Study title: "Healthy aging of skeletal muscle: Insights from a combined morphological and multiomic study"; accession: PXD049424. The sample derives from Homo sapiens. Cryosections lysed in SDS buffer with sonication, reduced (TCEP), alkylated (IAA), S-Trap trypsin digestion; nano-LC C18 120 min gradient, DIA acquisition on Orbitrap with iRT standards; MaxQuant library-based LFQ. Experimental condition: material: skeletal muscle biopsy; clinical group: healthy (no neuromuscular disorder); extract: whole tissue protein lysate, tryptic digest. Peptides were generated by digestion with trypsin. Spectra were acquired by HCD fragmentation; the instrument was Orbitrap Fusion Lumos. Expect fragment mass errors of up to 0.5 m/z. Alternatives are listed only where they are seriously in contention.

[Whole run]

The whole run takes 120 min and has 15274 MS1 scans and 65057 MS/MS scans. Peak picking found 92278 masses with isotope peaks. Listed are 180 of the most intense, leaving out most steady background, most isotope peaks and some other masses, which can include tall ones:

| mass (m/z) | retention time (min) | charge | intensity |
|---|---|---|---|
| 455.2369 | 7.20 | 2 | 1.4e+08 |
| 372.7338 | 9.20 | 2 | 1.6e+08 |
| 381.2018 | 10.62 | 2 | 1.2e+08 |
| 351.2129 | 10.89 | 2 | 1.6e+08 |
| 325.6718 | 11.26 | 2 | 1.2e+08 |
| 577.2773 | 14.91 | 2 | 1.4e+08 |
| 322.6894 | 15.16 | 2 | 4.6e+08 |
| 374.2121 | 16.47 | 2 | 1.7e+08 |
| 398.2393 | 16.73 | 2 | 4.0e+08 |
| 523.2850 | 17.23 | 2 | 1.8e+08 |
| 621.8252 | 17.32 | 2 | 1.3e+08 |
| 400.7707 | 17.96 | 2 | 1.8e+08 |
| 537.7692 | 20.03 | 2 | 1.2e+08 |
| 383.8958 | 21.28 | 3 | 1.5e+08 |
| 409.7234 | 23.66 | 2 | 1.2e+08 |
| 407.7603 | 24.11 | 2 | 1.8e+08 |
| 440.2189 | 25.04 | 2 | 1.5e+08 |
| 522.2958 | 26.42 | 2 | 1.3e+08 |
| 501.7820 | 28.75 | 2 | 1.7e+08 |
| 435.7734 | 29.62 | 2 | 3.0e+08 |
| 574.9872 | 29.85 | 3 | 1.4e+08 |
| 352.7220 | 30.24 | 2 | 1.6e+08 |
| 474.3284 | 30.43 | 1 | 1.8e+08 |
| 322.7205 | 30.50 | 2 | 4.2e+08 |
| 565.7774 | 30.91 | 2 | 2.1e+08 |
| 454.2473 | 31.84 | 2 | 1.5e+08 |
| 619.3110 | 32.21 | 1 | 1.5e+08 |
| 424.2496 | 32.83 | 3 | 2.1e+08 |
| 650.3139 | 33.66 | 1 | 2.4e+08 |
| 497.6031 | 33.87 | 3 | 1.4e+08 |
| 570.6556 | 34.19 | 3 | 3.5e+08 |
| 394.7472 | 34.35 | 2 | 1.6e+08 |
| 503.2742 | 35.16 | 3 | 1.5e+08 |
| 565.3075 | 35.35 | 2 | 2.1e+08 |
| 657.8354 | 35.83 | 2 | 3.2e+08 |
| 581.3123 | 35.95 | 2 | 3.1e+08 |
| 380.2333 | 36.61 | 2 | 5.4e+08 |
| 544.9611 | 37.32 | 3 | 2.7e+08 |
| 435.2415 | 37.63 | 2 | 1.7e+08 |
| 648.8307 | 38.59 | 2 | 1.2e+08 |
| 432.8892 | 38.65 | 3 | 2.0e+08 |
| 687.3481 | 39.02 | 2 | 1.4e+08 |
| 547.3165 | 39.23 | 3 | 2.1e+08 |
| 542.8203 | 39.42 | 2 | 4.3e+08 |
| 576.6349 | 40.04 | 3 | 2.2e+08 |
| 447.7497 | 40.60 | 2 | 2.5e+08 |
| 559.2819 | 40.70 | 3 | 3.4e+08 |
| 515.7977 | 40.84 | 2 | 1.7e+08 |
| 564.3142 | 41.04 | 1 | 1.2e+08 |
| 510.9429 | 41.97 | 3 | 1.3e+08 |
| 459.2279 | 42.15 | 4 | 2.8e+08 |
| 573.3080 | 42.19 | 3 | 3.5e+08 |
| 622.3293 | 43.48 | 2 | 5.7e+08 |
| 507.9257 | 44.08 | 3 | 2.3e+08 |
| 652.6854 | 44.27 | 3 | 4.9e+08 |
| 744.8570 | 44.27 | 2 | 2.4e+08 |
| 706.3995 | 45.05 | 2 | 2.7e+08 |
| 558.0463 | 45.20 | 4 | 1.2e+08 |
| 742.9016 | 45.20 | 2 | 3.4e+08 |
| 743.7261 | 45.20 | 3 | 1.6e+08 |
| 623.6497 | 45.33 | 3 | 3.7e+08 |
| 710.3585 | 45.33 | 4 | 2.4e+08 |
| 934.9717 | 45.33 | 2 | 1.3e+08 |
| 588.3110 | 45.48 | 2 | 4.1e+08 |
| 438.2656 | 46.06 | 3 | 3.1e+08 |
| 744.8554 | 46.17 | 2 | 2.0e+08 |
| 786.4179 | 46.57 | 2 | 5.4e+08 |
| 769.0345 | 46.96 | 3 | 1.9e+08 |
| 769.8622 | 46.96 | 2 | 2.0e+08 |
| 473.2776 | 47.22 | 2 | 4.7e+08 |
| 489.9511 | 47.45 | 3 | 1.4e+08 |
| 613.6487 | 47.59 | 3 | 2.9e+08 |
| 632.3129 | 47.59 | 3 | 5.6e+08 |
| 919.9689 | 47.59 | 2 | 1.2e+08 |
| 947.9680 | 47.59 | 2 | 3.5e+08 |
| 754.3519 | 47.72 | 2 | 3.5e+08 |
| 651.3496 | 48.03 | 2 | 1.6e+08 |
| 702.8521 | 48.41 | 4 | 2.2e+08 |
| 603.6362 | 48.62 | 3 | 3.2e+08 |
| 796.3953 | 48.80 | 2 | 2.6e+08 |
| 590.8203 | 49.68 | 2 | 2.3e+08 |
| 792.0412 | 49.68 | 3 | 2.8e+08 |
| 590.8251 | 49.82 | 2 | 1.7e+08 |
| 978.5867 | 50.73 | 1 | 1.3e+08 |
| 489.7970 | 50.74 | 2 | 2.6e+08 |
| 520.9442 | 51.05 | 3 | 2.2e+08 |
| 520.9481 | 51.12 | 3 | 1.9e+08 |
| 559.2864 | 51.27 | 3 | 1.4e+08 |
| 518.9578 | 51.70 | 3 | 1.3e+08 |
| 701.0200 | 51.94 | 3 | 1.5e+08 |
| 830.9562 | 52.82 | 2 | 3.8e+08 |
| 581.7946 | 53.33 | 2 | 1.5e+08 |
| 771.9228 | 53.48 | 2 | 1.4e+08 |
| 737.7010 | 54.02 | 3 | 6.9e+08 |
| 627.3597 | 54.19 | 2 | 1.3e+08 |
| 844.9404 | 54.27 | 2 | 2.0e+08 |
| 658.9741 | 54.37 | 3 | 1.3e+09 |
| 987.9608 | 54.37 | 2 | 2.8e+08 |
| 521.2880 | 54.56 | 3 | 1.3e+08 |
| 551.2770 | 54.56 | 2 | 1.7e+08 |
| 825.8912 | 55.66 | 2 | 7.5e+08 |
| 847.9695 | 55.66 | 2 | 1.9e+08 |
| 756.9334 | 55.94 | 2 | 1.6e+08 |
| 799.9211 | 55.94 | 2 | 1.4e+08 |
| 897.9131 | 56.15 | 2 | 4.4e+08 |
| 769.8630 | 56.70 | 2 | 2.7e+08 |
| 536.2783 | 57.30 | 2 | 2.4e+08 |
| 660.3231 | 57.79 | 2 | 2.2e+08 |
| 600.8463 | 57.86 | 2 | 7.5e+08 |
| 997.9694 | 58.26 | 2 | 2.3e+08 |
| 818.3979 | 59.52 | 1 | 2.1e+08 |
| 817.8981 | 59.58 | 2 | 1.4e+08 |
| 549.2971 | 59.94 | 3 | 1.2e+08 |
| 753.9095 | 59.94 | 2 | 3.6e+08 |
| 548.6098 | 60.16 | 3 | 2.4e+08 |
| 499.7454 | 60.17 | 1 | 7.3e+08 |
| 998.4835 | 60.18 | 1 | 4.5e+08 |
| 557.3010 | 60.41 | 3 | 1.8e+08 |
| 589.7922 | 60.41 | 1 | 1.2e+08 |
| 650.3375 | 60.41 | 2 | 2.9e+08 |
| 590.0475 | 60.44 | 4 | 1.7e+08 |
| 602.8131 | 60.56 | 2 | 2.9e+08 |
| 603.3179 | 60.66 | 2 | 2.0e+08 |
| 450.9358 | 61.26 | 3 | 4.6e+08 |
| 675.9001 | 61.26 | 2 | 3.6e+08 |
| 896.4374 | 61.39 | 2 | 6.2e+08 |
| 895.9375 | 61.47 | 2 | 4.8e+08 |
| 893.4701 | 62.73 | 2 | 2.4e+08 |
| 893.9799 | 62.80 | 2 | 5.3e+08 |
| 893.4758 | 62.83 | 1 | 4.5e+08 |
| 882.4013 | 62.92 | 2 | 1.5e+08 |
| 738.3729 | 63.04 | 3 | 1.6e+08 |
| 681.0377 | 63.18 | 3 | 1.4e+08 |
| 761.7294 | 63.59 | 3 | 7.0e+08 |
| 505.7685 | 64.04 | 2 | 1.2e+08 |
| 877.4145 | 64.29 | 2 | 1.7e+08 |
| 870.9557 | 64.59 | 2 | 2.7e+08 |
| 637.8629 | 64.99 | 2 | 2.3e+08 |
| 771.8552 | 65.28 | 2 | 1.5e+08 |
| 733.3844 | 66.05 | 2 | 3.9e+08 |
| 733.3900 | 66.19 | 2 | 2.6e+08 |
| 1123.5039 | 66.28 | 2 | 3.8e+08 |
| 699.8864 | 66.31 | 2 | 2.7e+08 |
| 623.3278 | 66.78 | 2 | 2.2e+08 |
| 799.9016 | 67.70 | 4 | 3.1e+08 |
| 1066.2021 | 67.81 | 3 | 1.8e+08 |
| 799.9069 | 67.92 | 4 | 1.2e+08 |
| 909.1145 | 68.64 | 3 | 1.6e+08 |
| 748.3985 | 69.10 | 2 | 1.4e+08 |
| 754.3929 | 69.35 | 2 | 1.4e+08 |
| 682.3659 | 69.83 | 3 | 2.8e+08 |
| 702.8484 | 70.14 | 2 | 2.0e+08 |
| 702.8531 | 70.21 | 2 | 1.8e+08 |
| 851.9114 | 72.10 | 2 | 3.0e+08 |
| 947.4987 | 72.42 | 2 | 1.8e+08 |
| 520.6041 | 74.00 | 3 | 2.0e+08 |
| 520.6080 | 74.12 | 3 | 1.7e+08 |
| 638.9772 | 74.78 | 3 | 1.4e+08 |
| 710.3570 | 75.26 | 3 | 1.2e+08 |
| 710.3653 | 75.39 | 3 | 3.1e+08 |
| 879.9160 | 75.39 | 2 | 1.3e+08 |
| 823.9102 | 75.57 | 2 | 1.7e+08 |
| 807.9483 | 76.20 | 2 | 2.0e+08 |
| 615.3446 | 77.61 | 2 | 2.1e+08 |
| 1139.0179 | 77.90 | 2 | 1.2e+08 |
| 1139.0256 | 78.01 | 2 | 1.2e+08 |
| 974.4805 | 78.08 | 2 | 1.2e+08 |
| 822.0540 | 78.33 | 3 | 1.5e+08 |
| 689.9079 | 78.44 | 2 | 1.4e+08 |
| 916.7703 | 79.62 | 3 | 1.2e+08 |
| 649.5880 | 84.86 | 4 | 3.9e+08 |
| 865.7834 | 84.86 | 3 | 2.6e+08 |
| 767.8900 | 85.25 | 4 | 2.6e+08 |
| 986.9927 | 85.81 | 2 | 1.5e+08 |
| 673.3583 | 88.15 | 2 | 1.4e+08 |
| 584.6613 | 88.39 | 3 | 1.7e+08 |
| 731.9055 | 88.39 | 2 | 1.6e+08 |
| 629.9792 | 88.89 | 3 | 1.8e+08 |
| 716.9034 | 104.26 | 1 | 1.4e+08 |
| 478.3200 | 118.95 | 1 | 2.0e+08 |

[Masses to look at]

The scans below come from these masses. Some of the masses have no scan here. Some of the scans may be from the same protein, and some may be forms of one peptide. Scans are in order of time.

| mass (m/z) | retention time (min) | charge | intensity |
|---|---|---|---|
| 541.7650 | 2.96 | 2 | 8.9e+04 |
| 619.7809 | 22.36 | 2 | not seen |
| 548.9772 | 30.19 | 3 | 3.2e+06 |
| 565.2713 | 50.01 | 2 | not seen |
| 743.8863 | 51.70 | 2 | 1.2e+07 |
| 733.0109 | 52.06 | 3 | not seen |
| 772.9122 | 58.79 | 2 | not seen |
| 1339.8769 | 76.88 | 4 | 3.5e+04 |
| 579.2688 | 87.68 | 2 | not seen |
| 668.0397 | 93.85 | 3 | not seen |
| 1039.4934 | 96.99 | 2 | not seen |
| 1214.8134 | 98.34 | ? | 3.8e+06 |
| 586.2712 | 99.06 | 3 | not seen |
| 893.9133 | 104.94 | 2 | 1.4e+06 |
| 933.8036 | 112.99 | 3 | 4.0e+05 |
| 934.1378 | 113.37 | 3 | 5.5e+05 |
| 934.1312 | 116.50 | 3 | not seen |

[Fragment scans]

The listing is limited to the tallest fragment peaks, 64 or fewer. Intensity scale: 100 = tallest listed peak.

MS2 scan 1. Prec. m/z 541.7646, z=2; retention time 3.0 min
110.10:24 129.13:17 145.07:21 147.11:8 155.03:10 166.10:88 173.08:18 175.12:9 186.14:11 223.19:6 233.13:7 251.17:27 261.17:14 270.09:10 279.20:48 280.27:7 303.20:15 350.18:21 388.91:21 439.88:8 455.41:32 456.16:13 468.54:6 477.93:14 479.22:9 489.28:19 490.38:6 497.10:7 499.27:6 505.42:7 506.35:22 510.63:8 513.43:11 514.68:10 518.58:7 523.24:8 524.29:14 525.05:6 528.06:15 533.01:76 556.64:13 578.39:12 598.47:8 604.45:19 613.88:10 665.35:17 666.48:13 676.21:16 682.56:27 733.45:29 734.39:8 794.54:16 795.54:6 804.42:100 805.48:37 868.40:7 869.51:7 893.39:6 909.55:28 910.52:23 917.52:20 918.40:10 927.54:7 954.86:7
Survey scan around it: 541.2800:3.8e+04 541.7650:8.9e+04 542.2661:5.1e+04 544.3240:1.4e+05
Annotated peaks:
147.11 → y1
303.20 → y2
489.28 → y4
604.45 → y5
733.45 → y6
804.42 → y7
917.52 → y8
166.10 → b1
279.20 → b2
350.18 → b3
479.22 → b4
665.35 → b6
129.13 → y1-18
261.17 → b2-18
251.17 → a2
533.01 → parent-18^2+
110.10 → imm. H
490.38 → y4 iso1
734.39 → y6 iso1
805.48 → y7 iso1
Interpretation: (fo)-HIAEDADRK, probability 0.90
Source protein: Tropomyosin alpha-1 chain (TPM1, P09493)

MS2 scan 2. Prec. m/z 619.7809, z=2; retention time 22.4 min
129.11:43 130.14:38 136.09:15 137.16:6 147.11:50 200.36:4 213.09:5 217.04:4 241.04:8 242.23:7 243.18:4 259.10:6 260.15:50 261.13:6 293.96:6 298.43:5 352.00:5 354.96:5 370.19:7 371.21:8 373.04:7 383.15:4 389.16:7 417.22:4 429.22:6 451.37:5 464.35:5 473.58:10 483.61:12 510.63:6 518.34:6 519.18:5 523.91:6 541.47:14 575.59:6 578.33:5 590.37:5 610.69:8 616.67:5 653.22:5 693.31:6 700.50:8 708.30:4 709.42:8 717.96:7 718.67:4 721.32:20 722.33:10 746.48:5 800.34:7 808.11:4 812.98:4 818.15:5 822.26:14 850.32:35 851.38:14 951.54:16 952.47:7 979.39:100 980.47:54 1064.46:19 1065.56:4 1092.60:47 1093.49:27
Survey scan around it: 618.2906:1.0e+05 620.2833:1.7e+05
Annotated peaks:
147.11 → y1
260.15 → y2
389.16 → y3
518.34 → y4
483.61 → y7^2+
541.47 → y8^2+
429.22 → b3
721.32 → b5
850.32 → b6
979.39 → b7
1092.60 → b8
129.11 → y1-18
371.21 → y3-18
693.31 → a5
822.26 → a6
1064.46 → y8-17 or a8
610.69 → parent-18^2+
136.09 → imm. Y
722.33 → b5 iso1
851.38 → b6 iso1
980.47 → b7 iso1
1093.49 → b8 iso1
Interpretation: (fo)-EDRYEEEIK, probability 0.65
Source protein: Tropomyosin alpha-1 chain (TPM1, P09493), if the peptide is right

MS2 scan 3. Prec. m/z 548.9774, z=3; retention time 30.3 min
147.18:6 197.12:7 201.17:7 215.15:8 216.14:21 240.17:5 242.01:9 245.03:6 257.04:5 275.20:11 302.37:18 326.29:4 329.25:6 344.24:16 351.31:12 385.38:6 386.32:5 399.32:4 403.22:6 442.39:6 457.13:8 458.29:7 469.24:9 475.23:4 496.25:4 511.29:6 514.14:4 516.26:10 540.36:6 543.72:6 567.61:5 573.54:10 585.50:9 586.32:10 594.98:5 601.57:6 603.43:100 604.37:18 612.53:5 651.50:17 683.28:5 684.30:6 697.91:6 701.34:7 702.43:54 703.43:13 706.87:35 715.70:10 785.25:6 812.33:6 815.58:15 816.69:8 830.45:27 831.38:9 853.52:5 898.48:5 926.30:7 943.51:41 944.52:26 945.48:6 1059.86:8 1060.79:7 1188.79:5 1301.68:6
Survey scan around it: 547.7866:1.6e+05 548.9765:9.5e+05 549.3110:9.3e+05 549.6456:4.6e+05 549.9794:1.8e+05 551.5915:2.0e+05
Annotated peaks:
147.18 → y1
275.20 → y2
403.22 → y3
516.26 → y4
603.43 → y5
302.37 → y5^2+
702.43 → y6
815.58 → y7
1188.79 → y10
594.98 → y10^2+
1301.68 → y11
651.50 → y11^2+
715.70 → y12^2+
216.14 → b2
344.24 → b3
701.34 → b6
351.31 → b6^2+
830.45 → b7
943.51 → b8
399.32 → y7-18^2+
683.28 → b6-18
684.30 → b6-17
706.87 → y12-18^2+ or y12-17^2+
604.37 → y5 iso1
703.43 → y6 iso1
816.69 → y7 iso1
831.38 → b7 iso1
Interpretation: SKQLEDELVSLQKK, probability 0.99
Source protein: Tropomyosin alpha-1 chain (TPM1, P09493)

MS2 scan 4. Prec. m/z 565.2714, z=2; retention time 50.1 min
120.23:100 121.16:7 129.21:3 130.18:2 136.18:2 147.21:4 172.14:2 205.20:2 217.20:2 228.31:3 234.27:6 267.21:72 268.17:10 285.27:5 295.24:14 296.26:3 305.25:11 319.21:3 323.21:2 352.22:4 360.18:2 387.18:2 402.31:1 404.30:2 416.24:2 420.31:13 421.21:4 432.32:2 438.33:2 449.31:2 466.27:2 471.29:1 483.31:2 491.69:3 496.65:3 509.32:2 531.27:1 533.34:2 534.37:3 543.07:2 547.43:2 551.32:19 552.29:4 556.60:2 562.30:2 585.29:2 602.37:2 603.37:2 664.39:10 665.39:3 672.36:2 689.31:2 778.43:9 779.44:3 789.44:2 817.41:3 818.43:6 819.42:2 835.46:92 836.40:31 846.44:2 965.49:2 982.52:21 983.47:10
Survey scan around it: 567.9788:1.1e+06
Annotated peaks:
147.21 → y1
234.27 → y2
305.25 → y3
420.31 → y4
551.32 → y5
664.39 → y6
778.43 → y7
835.46 → y8
982.52 → y9
295.24 → b2
352.22 → b3
129.21 → y1-18
534.37 → y5-17
817.41 → y8-18
818.43 → y8-17
267.21 → a2
421.21 → y4 iso1
552.29 → y5 iso1
665.39 → y6 iso1
779.44 → y7 iso1
819.42 → y8-17 iso1
836.40 → y8 iso1
Interpretation: FFGNLMDASK, probability 0.99
Source protein: Phosphoglucomutase-1 (PGM1, P36871)

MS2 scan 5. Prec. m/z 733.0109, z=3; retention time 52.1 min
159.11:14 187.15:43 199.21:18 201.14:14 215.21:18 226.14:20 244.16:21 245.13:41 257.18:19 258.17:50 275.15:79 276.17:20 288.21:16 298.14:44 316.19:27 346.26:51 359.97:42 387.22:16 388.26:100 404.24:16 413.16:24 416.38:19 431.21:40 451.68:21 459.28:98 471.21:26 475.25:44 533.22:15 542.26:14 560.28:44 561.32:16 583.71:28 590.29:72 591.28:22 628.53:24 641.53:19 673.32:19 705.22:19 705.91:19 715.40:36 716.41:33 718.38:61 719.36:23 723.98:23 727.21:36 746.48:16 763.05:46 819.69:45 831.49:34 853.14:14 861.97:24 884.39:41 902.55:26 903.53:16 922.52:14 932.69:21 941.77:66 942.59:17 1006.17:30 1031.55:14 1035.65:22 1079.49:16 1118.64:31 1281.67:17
Annotated peaks:
276.17 → y2
404.24 → y3
475.25 → y4
590.29 → y5
718.38 → y6
359.97 → y6^2+
831.49 → y7
416.38 → y7^2+
902.55 → y8
1031.55 → y9
1118.64 → y10
1281.67 → y11
641.53 → y11^2+
763.05 → y13^2+
819.69 → y14^2+
884.39 → y15^2+
941.77 → y16^2+
1006.17 → y17^2+
187.15 → b2
316.19 → b3
431.21 → b4
560.28 → b5
673.32 → b6
1079.49 → b9
861.97 → b15^2+
387.22 → y3-17
932.69 → y16-18^2+
298.14 → b3-18
413.16 → b4-18
542.26 → b5-18
853.14 → b15-18^2+
159.11 → a2
288.21 → a3
727.21 → parent-18^3+
561.32 → b5 iso1
591.28 → y5 iso1
719.36 → y6 iso1
903.53 → y8 iso1
Interpretation: (fo)-GTEDELDKYSEALKDAQEK, probability 0.70; GT(fo)EDELDKYSEALKDAQEK, probability 0.10
Localization is not certain.
Source protein: Tropomyosin alpha-1 chain (TPM1, P09493) (or a close relative), if the peptide is right

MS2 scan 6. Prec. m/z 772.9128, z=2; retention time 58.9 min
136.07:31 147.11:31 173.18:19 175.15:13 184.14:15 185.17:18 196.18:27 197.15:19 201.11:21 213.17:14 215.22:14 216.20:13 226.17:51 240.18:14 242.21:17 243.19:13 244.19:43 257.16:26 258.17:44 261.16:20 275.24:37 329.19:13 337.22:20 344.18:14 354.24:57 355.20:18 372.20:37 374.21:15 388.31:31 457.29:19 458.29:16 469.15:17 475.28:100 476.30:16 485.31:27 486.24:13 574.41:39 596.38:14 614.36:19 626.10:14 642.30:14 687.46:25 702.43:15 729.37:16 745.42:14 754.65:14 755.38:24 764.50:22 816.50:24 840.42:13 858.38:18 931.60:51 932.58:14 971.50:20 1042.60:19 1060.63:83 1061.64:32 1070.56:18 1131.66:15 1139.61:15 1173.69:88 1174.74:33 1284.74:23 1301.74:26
Annotated peaks:
147.11 → y1
275.24 → y2
388.31 → y3
475.28 → y4
574.41 → y5
687.46 → y6
816.50 → y7
931.60 → y8
1060.63 → y9
1173.69 → y10
1301.74 → y11
244.19 → b2
372.20 → b3
485.31 → b4
614.36 → b5
729.37 → b6
858.38 → b7
971.50 → b8
1070.56 → b9
257.16 → y2-18
258.17 → y2-17
1284.74 → y11-17
226.17 → b2-18
354.24 → b3-18
596.38 → b5-18
840.42 → b7-18
1139.61 → b10-18
344.18 → a3 or y6^2+
457.29 → a4 or y4-18
1042.60 → y9-18 or a9
476.30 → y4 iso1
932.58 → y8 iso1
1061.64 → y9 iso1
1174.74 → y10 iso1
Interpretation: (fo)-SKQLEDELVSLQK, probability 0.85
Source protein: Tropomyosin alpha-1 chain (TPM1, P09493)

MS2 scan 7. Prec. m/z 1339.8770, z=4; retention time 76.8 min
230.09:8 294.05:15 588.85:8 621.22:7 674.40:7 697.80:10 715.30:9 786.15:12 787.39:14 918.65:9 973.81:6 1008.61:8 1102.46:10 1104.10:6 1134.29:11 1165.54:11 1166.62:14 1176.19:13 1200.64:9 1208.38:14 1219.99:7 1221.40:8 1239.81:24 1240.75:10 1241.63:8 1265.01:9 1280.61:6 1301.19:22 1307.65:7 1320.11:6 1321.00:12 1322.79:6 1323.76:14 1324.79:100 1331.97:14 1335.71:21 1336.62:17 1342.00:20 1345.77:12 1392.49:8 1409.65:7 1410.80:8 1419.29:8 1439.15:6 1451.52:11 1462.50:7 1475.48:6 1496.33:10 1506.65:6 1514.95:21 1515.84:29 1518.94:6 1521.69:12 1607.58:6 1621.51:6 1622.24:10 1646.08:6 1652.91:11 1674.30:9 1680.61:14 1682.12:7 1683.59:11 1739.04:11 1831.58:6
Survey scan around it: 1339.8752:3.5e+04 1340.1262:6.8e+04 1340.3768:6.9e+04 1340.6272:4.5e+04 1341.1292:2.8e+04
Annotated peaks: no ion series assigned
Interpretation: no peptide assigned

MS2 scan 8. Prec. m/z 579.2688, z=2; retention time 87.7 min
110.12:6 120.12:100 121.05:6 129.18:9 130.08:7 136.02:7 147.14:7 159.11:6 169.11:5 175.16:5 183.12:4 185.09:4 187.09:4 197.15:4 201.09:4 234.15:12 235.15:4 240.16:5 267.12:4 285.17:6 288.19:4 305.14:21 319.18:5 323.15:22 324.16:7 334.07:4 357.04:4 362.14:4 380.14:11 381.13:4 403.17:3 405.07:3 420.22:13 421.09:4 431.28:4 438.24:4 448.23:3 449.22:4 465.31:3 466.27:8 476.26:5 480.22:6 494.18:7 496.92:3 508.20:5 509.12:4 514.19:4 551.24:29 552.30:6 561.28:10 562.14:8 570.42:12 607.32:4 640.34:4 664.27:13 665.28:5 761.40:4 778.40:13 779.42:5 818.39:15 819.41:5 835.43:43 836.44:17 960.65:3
Against scan 4, this peptide measures about 27.99 Da heavier. Shared peaks include scan 4's y1, y2, y4, y5, y6, y7 and y8. Shifted by that mass: that scan's b2 to 323.15, b3 to 380.14.
Annotated peaks:
147.14 → y1
234.15 → y2
420.22 → y4
551.24 → y5
664.27 → y6
778.40 → y7
835.43 → y8
323.15 → b2
380.14 → b3
494.18 → b4
607.32 → b5
129.18 → y1-18
288.19 → y3-17
403.17 → y4-17
761.40 → y7-17
818.39 → y8-17
362.14 → b3-18
476.26 → b4-18
466.27 → a4
305.14 → y3 or b2-18
570.42 → parent-18^2+
120.12 → imm. F
421.09 → y4 iso1
552.30 → y5 iso1
665.28 → y6 iso1
779.42 → y7 iso1
819.41 → y8-17 iso1
836.44 → y8 iso1
Interpretation: (fo)-FFGNLMDASK, probability 0.80
Source protein: Phosphoglucomutase-1 (PGM1, P36871), if the peptide is right

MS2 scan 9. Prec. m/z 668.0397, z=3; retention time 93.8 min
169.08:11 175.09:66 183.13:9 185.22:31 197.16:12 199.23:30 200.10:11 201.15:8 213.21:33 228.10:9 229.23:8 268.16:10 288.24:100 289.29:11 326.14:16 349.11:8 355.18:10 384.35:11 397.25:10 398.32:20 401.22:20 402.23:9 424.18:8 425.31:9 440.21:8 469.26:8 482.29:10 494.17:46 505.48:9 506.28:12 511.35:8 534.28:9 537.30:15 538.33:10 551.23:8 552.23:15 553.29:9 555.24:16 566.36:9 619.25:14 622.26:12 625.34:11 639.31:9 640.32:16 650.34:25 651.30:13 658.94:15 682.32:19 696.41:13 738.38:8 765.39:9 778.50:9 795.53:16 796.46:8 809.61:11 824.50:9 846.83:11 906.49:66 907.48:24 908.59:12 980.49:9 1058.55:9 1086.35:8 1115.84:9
Annotated peaks:
175.09 → y1
288.24 → y2
401.22 → y3
552.23 → y4
639.31 → y5
738.38 → y6
906.49 → y8
213.21 → b2
511.35 → b5
625.34 → b6
795.53 → b8
534.28 → y4-18
622.26 → y5-17
185.22 → a2
682.32 → b7 or b14^2+
796.46 → b8 iso1
907.48 → y8 iso1
Interpretation: LVIGQNGILSTPAVSC(triox)IIR, probability 0.90
Source protein: Phosphoglucomutase-1 (PGM1, P36871)

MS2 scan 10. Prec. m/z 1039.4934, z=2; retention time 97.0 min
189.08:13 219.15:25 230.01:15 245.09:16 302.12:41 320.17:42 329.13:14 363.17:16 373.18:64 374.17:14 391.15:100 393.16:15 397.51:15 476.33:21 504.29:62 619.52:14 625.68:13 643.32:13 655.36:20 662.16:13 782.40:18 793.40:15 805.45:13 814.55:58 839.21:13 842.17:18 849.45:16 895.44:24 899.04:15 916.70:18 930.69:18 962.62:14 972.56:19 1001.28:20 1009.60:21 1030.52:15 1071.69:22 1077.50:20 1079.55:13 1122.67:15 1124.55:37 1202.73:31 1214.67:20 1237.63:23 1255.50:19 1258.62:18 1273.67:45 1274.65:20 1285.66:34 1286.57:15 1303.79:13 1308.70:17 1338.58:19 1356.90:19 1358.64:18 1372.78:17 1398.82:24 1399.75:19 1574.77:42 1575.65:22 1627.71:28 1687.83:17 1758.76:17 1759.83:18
Annotated peaks:
219.15 → y2
793.40 → y7
1358.64 → y12
1574.77 → y14
1687.83 → y15
391.15 → b3
504.29 → b4
849.45 → b7
962.62 → b8
1077.50 → b9
1214.67 → b10
1285.66 → b11
643.32 → b11^2+
1398.82 → b12
1627.71 → b14
814.55 → b14^2+
302.12 → b2-18
373.18 → b3-18
363.17 → a3
476.33 → a4
320.17 → y3 or b2
1758.76 → b15 or y16
1030.52 → parent-18^2+
1286.57 → b11 iso1
1399.75 → b12 iso1
1575.65 → y14 iso1
Interpretation: (fo)-YKAISEELDHALNDMTSI, probability 0.70
Source protein: Tropomyosin alpha-1 chain (TPM1, P09493) (or a close relative), if the peptide is right

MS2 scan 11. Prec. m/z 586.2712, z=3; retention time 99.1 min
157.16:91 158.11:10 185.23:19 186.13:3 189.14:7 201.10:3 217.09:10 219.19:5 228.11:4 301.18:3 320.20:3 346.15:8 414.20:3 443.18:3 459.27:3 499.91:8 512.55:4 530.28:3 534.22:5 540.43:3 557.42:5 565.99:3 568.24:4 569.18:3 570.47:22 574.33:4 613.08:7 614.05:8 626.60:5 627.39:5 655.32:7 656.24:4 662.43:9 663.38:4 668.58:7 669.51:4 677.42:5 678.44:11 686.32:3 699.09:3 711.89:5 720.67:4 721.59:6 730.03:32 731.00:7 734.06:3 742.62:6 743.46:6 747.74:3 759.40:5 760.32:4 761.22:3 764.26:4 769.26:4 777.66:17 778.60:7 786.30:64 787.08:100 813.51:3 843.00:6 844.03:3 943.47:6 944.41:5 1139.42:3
Annotated peaks:
219.19 → y2
320.20 → y3
678.44 → y6
787.08 → y14^2+
185.23 → b2
530.28 → b5
540.43 → b10^2+
813.51 → b15^2+
157.16 → a2
Interpretation: AISEELDHALND(-h2o)M(ox)TSI, probability 0.65; AISEELDHALNDM(ox)T(-h2o)SI, probability 0.10; AISEELD(-h2o)HALNDM(ox)TSI, probability 0.05
Localization is not certain.
Source protein: Tropomyosin alpha-1 chain (TPM1, P09493) (or a close relative), if the peptide is right

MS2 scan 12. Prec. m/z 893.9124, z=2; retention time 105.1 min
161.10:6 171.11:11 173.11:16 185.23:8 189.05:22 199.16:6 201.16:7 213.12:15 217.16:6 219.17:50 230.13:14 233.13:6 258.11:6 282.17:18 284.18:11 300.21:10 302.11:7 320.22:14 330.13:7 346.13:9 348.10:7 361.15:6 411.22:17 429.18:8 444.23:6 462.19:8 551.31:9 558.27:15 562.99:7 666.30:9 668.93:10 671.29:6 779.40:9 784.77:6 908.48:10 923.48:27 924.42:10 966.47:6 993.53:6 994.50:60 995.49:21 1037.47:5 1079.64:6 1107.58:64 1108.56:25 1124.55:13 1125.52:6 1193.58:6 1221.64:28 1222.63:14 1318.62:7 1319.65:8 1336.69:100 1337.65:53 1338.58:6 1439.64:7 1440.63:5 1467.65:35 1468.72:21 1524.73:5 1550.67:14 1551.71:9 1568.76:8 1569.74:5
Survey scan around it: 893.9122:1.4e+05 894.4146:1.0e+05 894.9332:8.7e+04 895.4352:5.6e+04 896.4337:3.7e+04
Annotated peaks:
219.17 → y2
320.22 → y3
213.12 → b2
300.21 → b3
429.18 → b4
558.27 → b5
671.29 → b6
923.48 → b8
462.19 → b8^2+
994.50 → b9
1107.58 → b10
1221.64 → b11
1336.69 → b12
668.93 → b12^2+
1467.65 → b13
1568.76 → b14
201.16 → y2-18
302.11 → y3-18
282.17 → b3-18
411.22 → b4-18
1318.62 → b12-18
1319.65 → b12-17
1550.67 → b14-18
185.23 → a2
966.47 → a9
1079.64 → a10
1193.58 → a11
1439.64 → a13
924.42 → b8 iso1
995.49 → b9 iso1
1108.56 → b10 iso1
1222.63 → b11 iso1
1337.65 → b12 iso1
1468.72 → b13 iso1
1569.74 → b14 iso1
Interpretation: (fo)-AISEELDHALNDMTSI, probability 0.80
Source protein: Tropomyosin alpha-1 chain (TPM1, P09493) (or a close relative), if the peptide is right

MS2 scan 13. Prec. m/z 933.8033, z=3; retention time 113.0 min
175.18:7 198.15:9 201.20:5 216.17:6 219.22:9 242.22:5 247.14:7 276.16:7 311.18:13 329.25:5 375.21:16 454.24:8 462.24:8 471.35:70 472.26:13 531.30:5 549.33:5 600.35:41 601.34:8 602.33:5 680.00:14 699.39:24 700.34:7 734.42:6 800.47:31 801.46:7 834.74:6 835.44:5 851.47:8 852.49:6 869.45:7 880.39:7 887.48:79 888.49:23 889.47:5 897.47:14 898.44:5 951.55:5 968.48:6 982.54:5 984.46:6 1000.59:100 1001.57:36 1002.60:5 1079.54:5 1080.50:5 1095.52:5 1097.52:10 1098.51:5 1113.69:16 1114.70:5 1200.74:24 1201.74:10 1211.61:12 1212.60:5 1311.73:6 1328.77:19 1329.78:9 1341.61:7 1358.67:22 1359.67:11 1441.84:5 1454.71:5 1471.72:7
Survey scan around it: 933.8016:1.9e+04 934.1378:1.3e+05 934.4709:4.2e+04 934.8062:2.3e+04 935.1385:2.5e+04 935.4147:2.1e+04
Annotated peaks:
175.18 → y1
471.35 → y4
600.35 → y5
699.39 → y6
800.47 → y7
887.48 → y8
1000.59 → y9
1113.69 → y10
1200.74 → y11
1328.77 → y12
1441.84 → y13
247.14 → b2
375.21 → b3
462.24 → b4
549.33 → b5
734.42 → b7
897.47 → b8
968.48 → b9
1097.52 → b10
1211.61 → b11
1358.67 → b12
680.00 → b12^2+
1471.72 → b13
454.24 → y4-17
982.54 → y9-18
1311.73 → y12-17
531.30 → b5-18
880.39 → b8-17
951.55 → b9-17
1079.54 → b10-18
1080.50 → b10-17
1454.71 → b13-17
219.22 → a2
472.26 → y4 iso1
601.34 → y5 iso1
700.34 → y6 iso1
801.46 → y7 iso1
888.49 → y8 iso1
898.44 → b8 iso1
1001.57 → y9 iso1
1098.51 → b10 iso1
1114.70 → y10 iso1
1201.74 → y11 iso1
1212.60 → b11 iso1
1329.78 → y12 iso1
1359.67 → b12 iso1
Interpretation: VFQSSANYAENFIQSIISTVEPAQR, probability 0.99
Source protein: Phosphoglucomutase-1 (PGM1, P36871)

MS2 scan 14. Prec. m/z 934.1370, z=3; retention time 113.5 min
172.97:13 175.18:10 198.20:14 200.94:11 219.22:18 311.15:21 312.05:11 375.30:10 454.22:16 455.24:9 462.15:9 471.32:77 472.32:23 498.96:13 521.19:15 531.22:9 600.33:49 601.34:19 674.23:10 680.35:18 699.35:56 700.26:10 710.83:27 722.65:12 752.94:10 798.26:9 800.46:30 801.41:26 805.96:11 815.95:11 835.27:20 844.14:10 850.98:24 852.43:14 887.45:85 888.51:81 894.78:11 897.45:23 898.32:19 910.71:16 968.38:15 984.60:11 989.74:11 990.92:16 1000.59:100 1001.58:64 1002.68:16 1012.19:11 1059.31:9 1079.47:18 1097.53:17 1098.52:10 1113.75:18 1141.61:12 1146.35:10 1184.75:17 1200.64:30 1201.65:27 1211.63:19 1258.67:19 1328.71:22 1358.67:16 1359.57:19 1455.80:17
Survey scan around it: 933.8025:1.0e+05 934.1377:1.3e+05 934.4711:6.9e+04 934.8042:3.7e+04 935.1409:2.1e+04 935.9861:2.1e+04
Annotated peaks:
175.18 → y1
471.32 → y4
600.33 → y5
699.35 → y6
800.46 → y7
887.45 → y8
1000.59 → y9
1113.75 → y10
1200.64 → y11
1328.71 → y12
375.30 → b3
462.15 → b4
897.45 → b8
968.38 → b9
1097.53 → b10
1211.63 → b11
1358.67 → b12
844.14 → b15^2+
454.22 → y4-17
531.22 → b5-18
1079.47 → b10-18
219.22 → a2
472.32 → y4 iso1
601.34 → y5 iso1
700.26 → y6 iso1
1001.58 → y9 iso1
1098.52 → b10 iso1
1201.65 → y11 iso1
Interpretation: VFQSSANYAENFIQSIISTVEPAQR with an M+1 precursor, probability 0.80; VFQSSANYAEN(deam)FIQSIISTVEPAQR, probability 0.05
A deamidated peptide is hard to tell from a heavier isotope of the unmodified one.
Source protein: Phosphoglucomutase-1 (PGM1, P36871)

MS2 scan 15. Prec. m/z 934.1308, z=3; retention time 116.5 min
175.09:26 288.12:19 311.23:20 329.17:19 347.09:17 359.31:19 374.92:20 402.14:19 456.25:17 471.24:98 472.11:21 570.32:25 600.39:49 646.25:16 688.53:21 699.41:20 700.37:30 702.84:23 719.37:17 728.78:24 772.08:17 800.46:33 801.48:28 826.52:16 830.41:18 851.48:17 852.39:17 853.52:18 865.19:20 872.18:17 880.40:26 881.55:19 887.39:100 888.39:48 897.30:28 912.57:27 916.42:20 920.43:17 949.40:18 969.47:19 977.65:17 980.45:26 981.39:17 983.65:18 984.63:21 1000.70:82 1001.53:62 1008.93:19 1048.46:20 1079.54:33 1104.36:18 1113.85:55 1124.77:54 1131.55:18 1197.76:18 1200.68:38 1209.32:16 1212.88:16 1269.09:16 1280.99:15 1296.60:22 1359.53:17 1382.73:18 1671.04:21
Annotated peaks:
175.09 → y1
471.24 → y4
600.39 → y5
699.41 → y6
800.46 → y7
887.39 → y8
1000.70 → y9
1113.85 → y10
1200.68 → y11
897.30 → b8
1359.53 → b12
880.40 → b8-17
1079.54 → b10-18
347.09 → a3
472.11 → y4 iso1
881.55 → b8-17 iso1
888.39 → y8 iso1
1001.53 → y9 iso1
Interpretation: VFQSSANYAEN(deam)FIQSIISTVEPAQR, probability 0.45; VFQSSAN(deam)YAENFIQSIISTVEPAQR, probability 0.30; VFQSSANYAENFIQ(deam)SIISTVEPAQR, probability 0.05; VFQ(deam)SSANYAENFIQSIISTVEPAQR, probability 0.05
Localization is not certain.
Source protein: Phosphoglucomutase-1 (PGM1, P36871)

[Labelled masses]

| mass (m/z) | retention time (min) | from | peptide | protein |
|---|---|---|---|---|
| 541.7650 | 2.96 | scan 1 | (fo)-HIAEDADRK | TPM1 |
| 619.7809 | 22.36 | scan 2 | (fo)-EDRYEEEIK (uncertain) | TPM1, if the peptide is right |
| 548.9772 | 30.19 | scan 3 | SKQLEDELVSLQKK | TPM1 |
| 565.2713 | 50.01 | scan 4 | FFGNLMDASK | PGM1 |
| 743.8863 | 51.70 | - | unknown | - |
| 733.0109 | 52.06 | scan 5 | (fo)-GTEDELDKYSEALKDAQEK (uncertain) | TPM1 (or a close relative), if the peptide is right |
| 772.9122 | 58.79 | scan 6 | (fo)-SKQLEDELVSLQK | TPM1 |
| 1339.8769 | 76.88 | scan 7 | unknown | - |
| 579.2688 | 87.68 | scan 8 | (fo)-FFGNLMDASK (uncertain) | PGM1, if the peptide is right |
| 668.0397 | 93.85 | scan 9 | LVIGQNGILSTPAVSC(triox)IIR | PGM1 |
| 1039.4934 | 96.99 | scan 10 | (fo)-YKAISEELDHALNDMTSI (uncertain) | TPM1 (or a close relative), if the peptide is right |
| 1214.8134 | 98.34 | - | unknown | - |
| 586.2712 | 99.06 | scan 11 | AISEELDHALND(-h2o)M(ox)TSI (uncertain) | TPM1 (or a close relative), if the peptide is right |
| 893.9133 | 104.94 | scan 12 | (fo)-AISEELDHALNDMTSI (uncertain) | TPM1 (or a close relative), if the peptide is right |
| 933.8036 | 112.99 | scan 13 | VFQSSANYAENFIQSIISTVEPAQR | PGM1 |
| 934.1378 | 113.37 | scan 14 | VFQSSANYAENFIQSIISTVEPAQR with an M+1 precursor (uncertain) | PGM1 |
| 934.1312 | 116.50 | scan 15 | VFQSSANYAEN(deam)FIQSIISTVEPAQR (site uncertain) | PGM1 |

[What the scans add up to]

- Scans 1, 3 and 6: 3 peptides of Tropomyosin alpha-1 chain (TPM1, P09493). These scans cover residues 36-49 and 153-161 of its 284 residues. Scans 2, 5, 10, 11 and 12 may belong here too.
- Scans 4, 9, 13, 14 and 15: 3 peptides of Phosphoglucomutase-1 (PGM1, P36871). These scans cover residues 28-52, 86-104 and 361-370 of its 562 residues. Scan 8 may belong here too.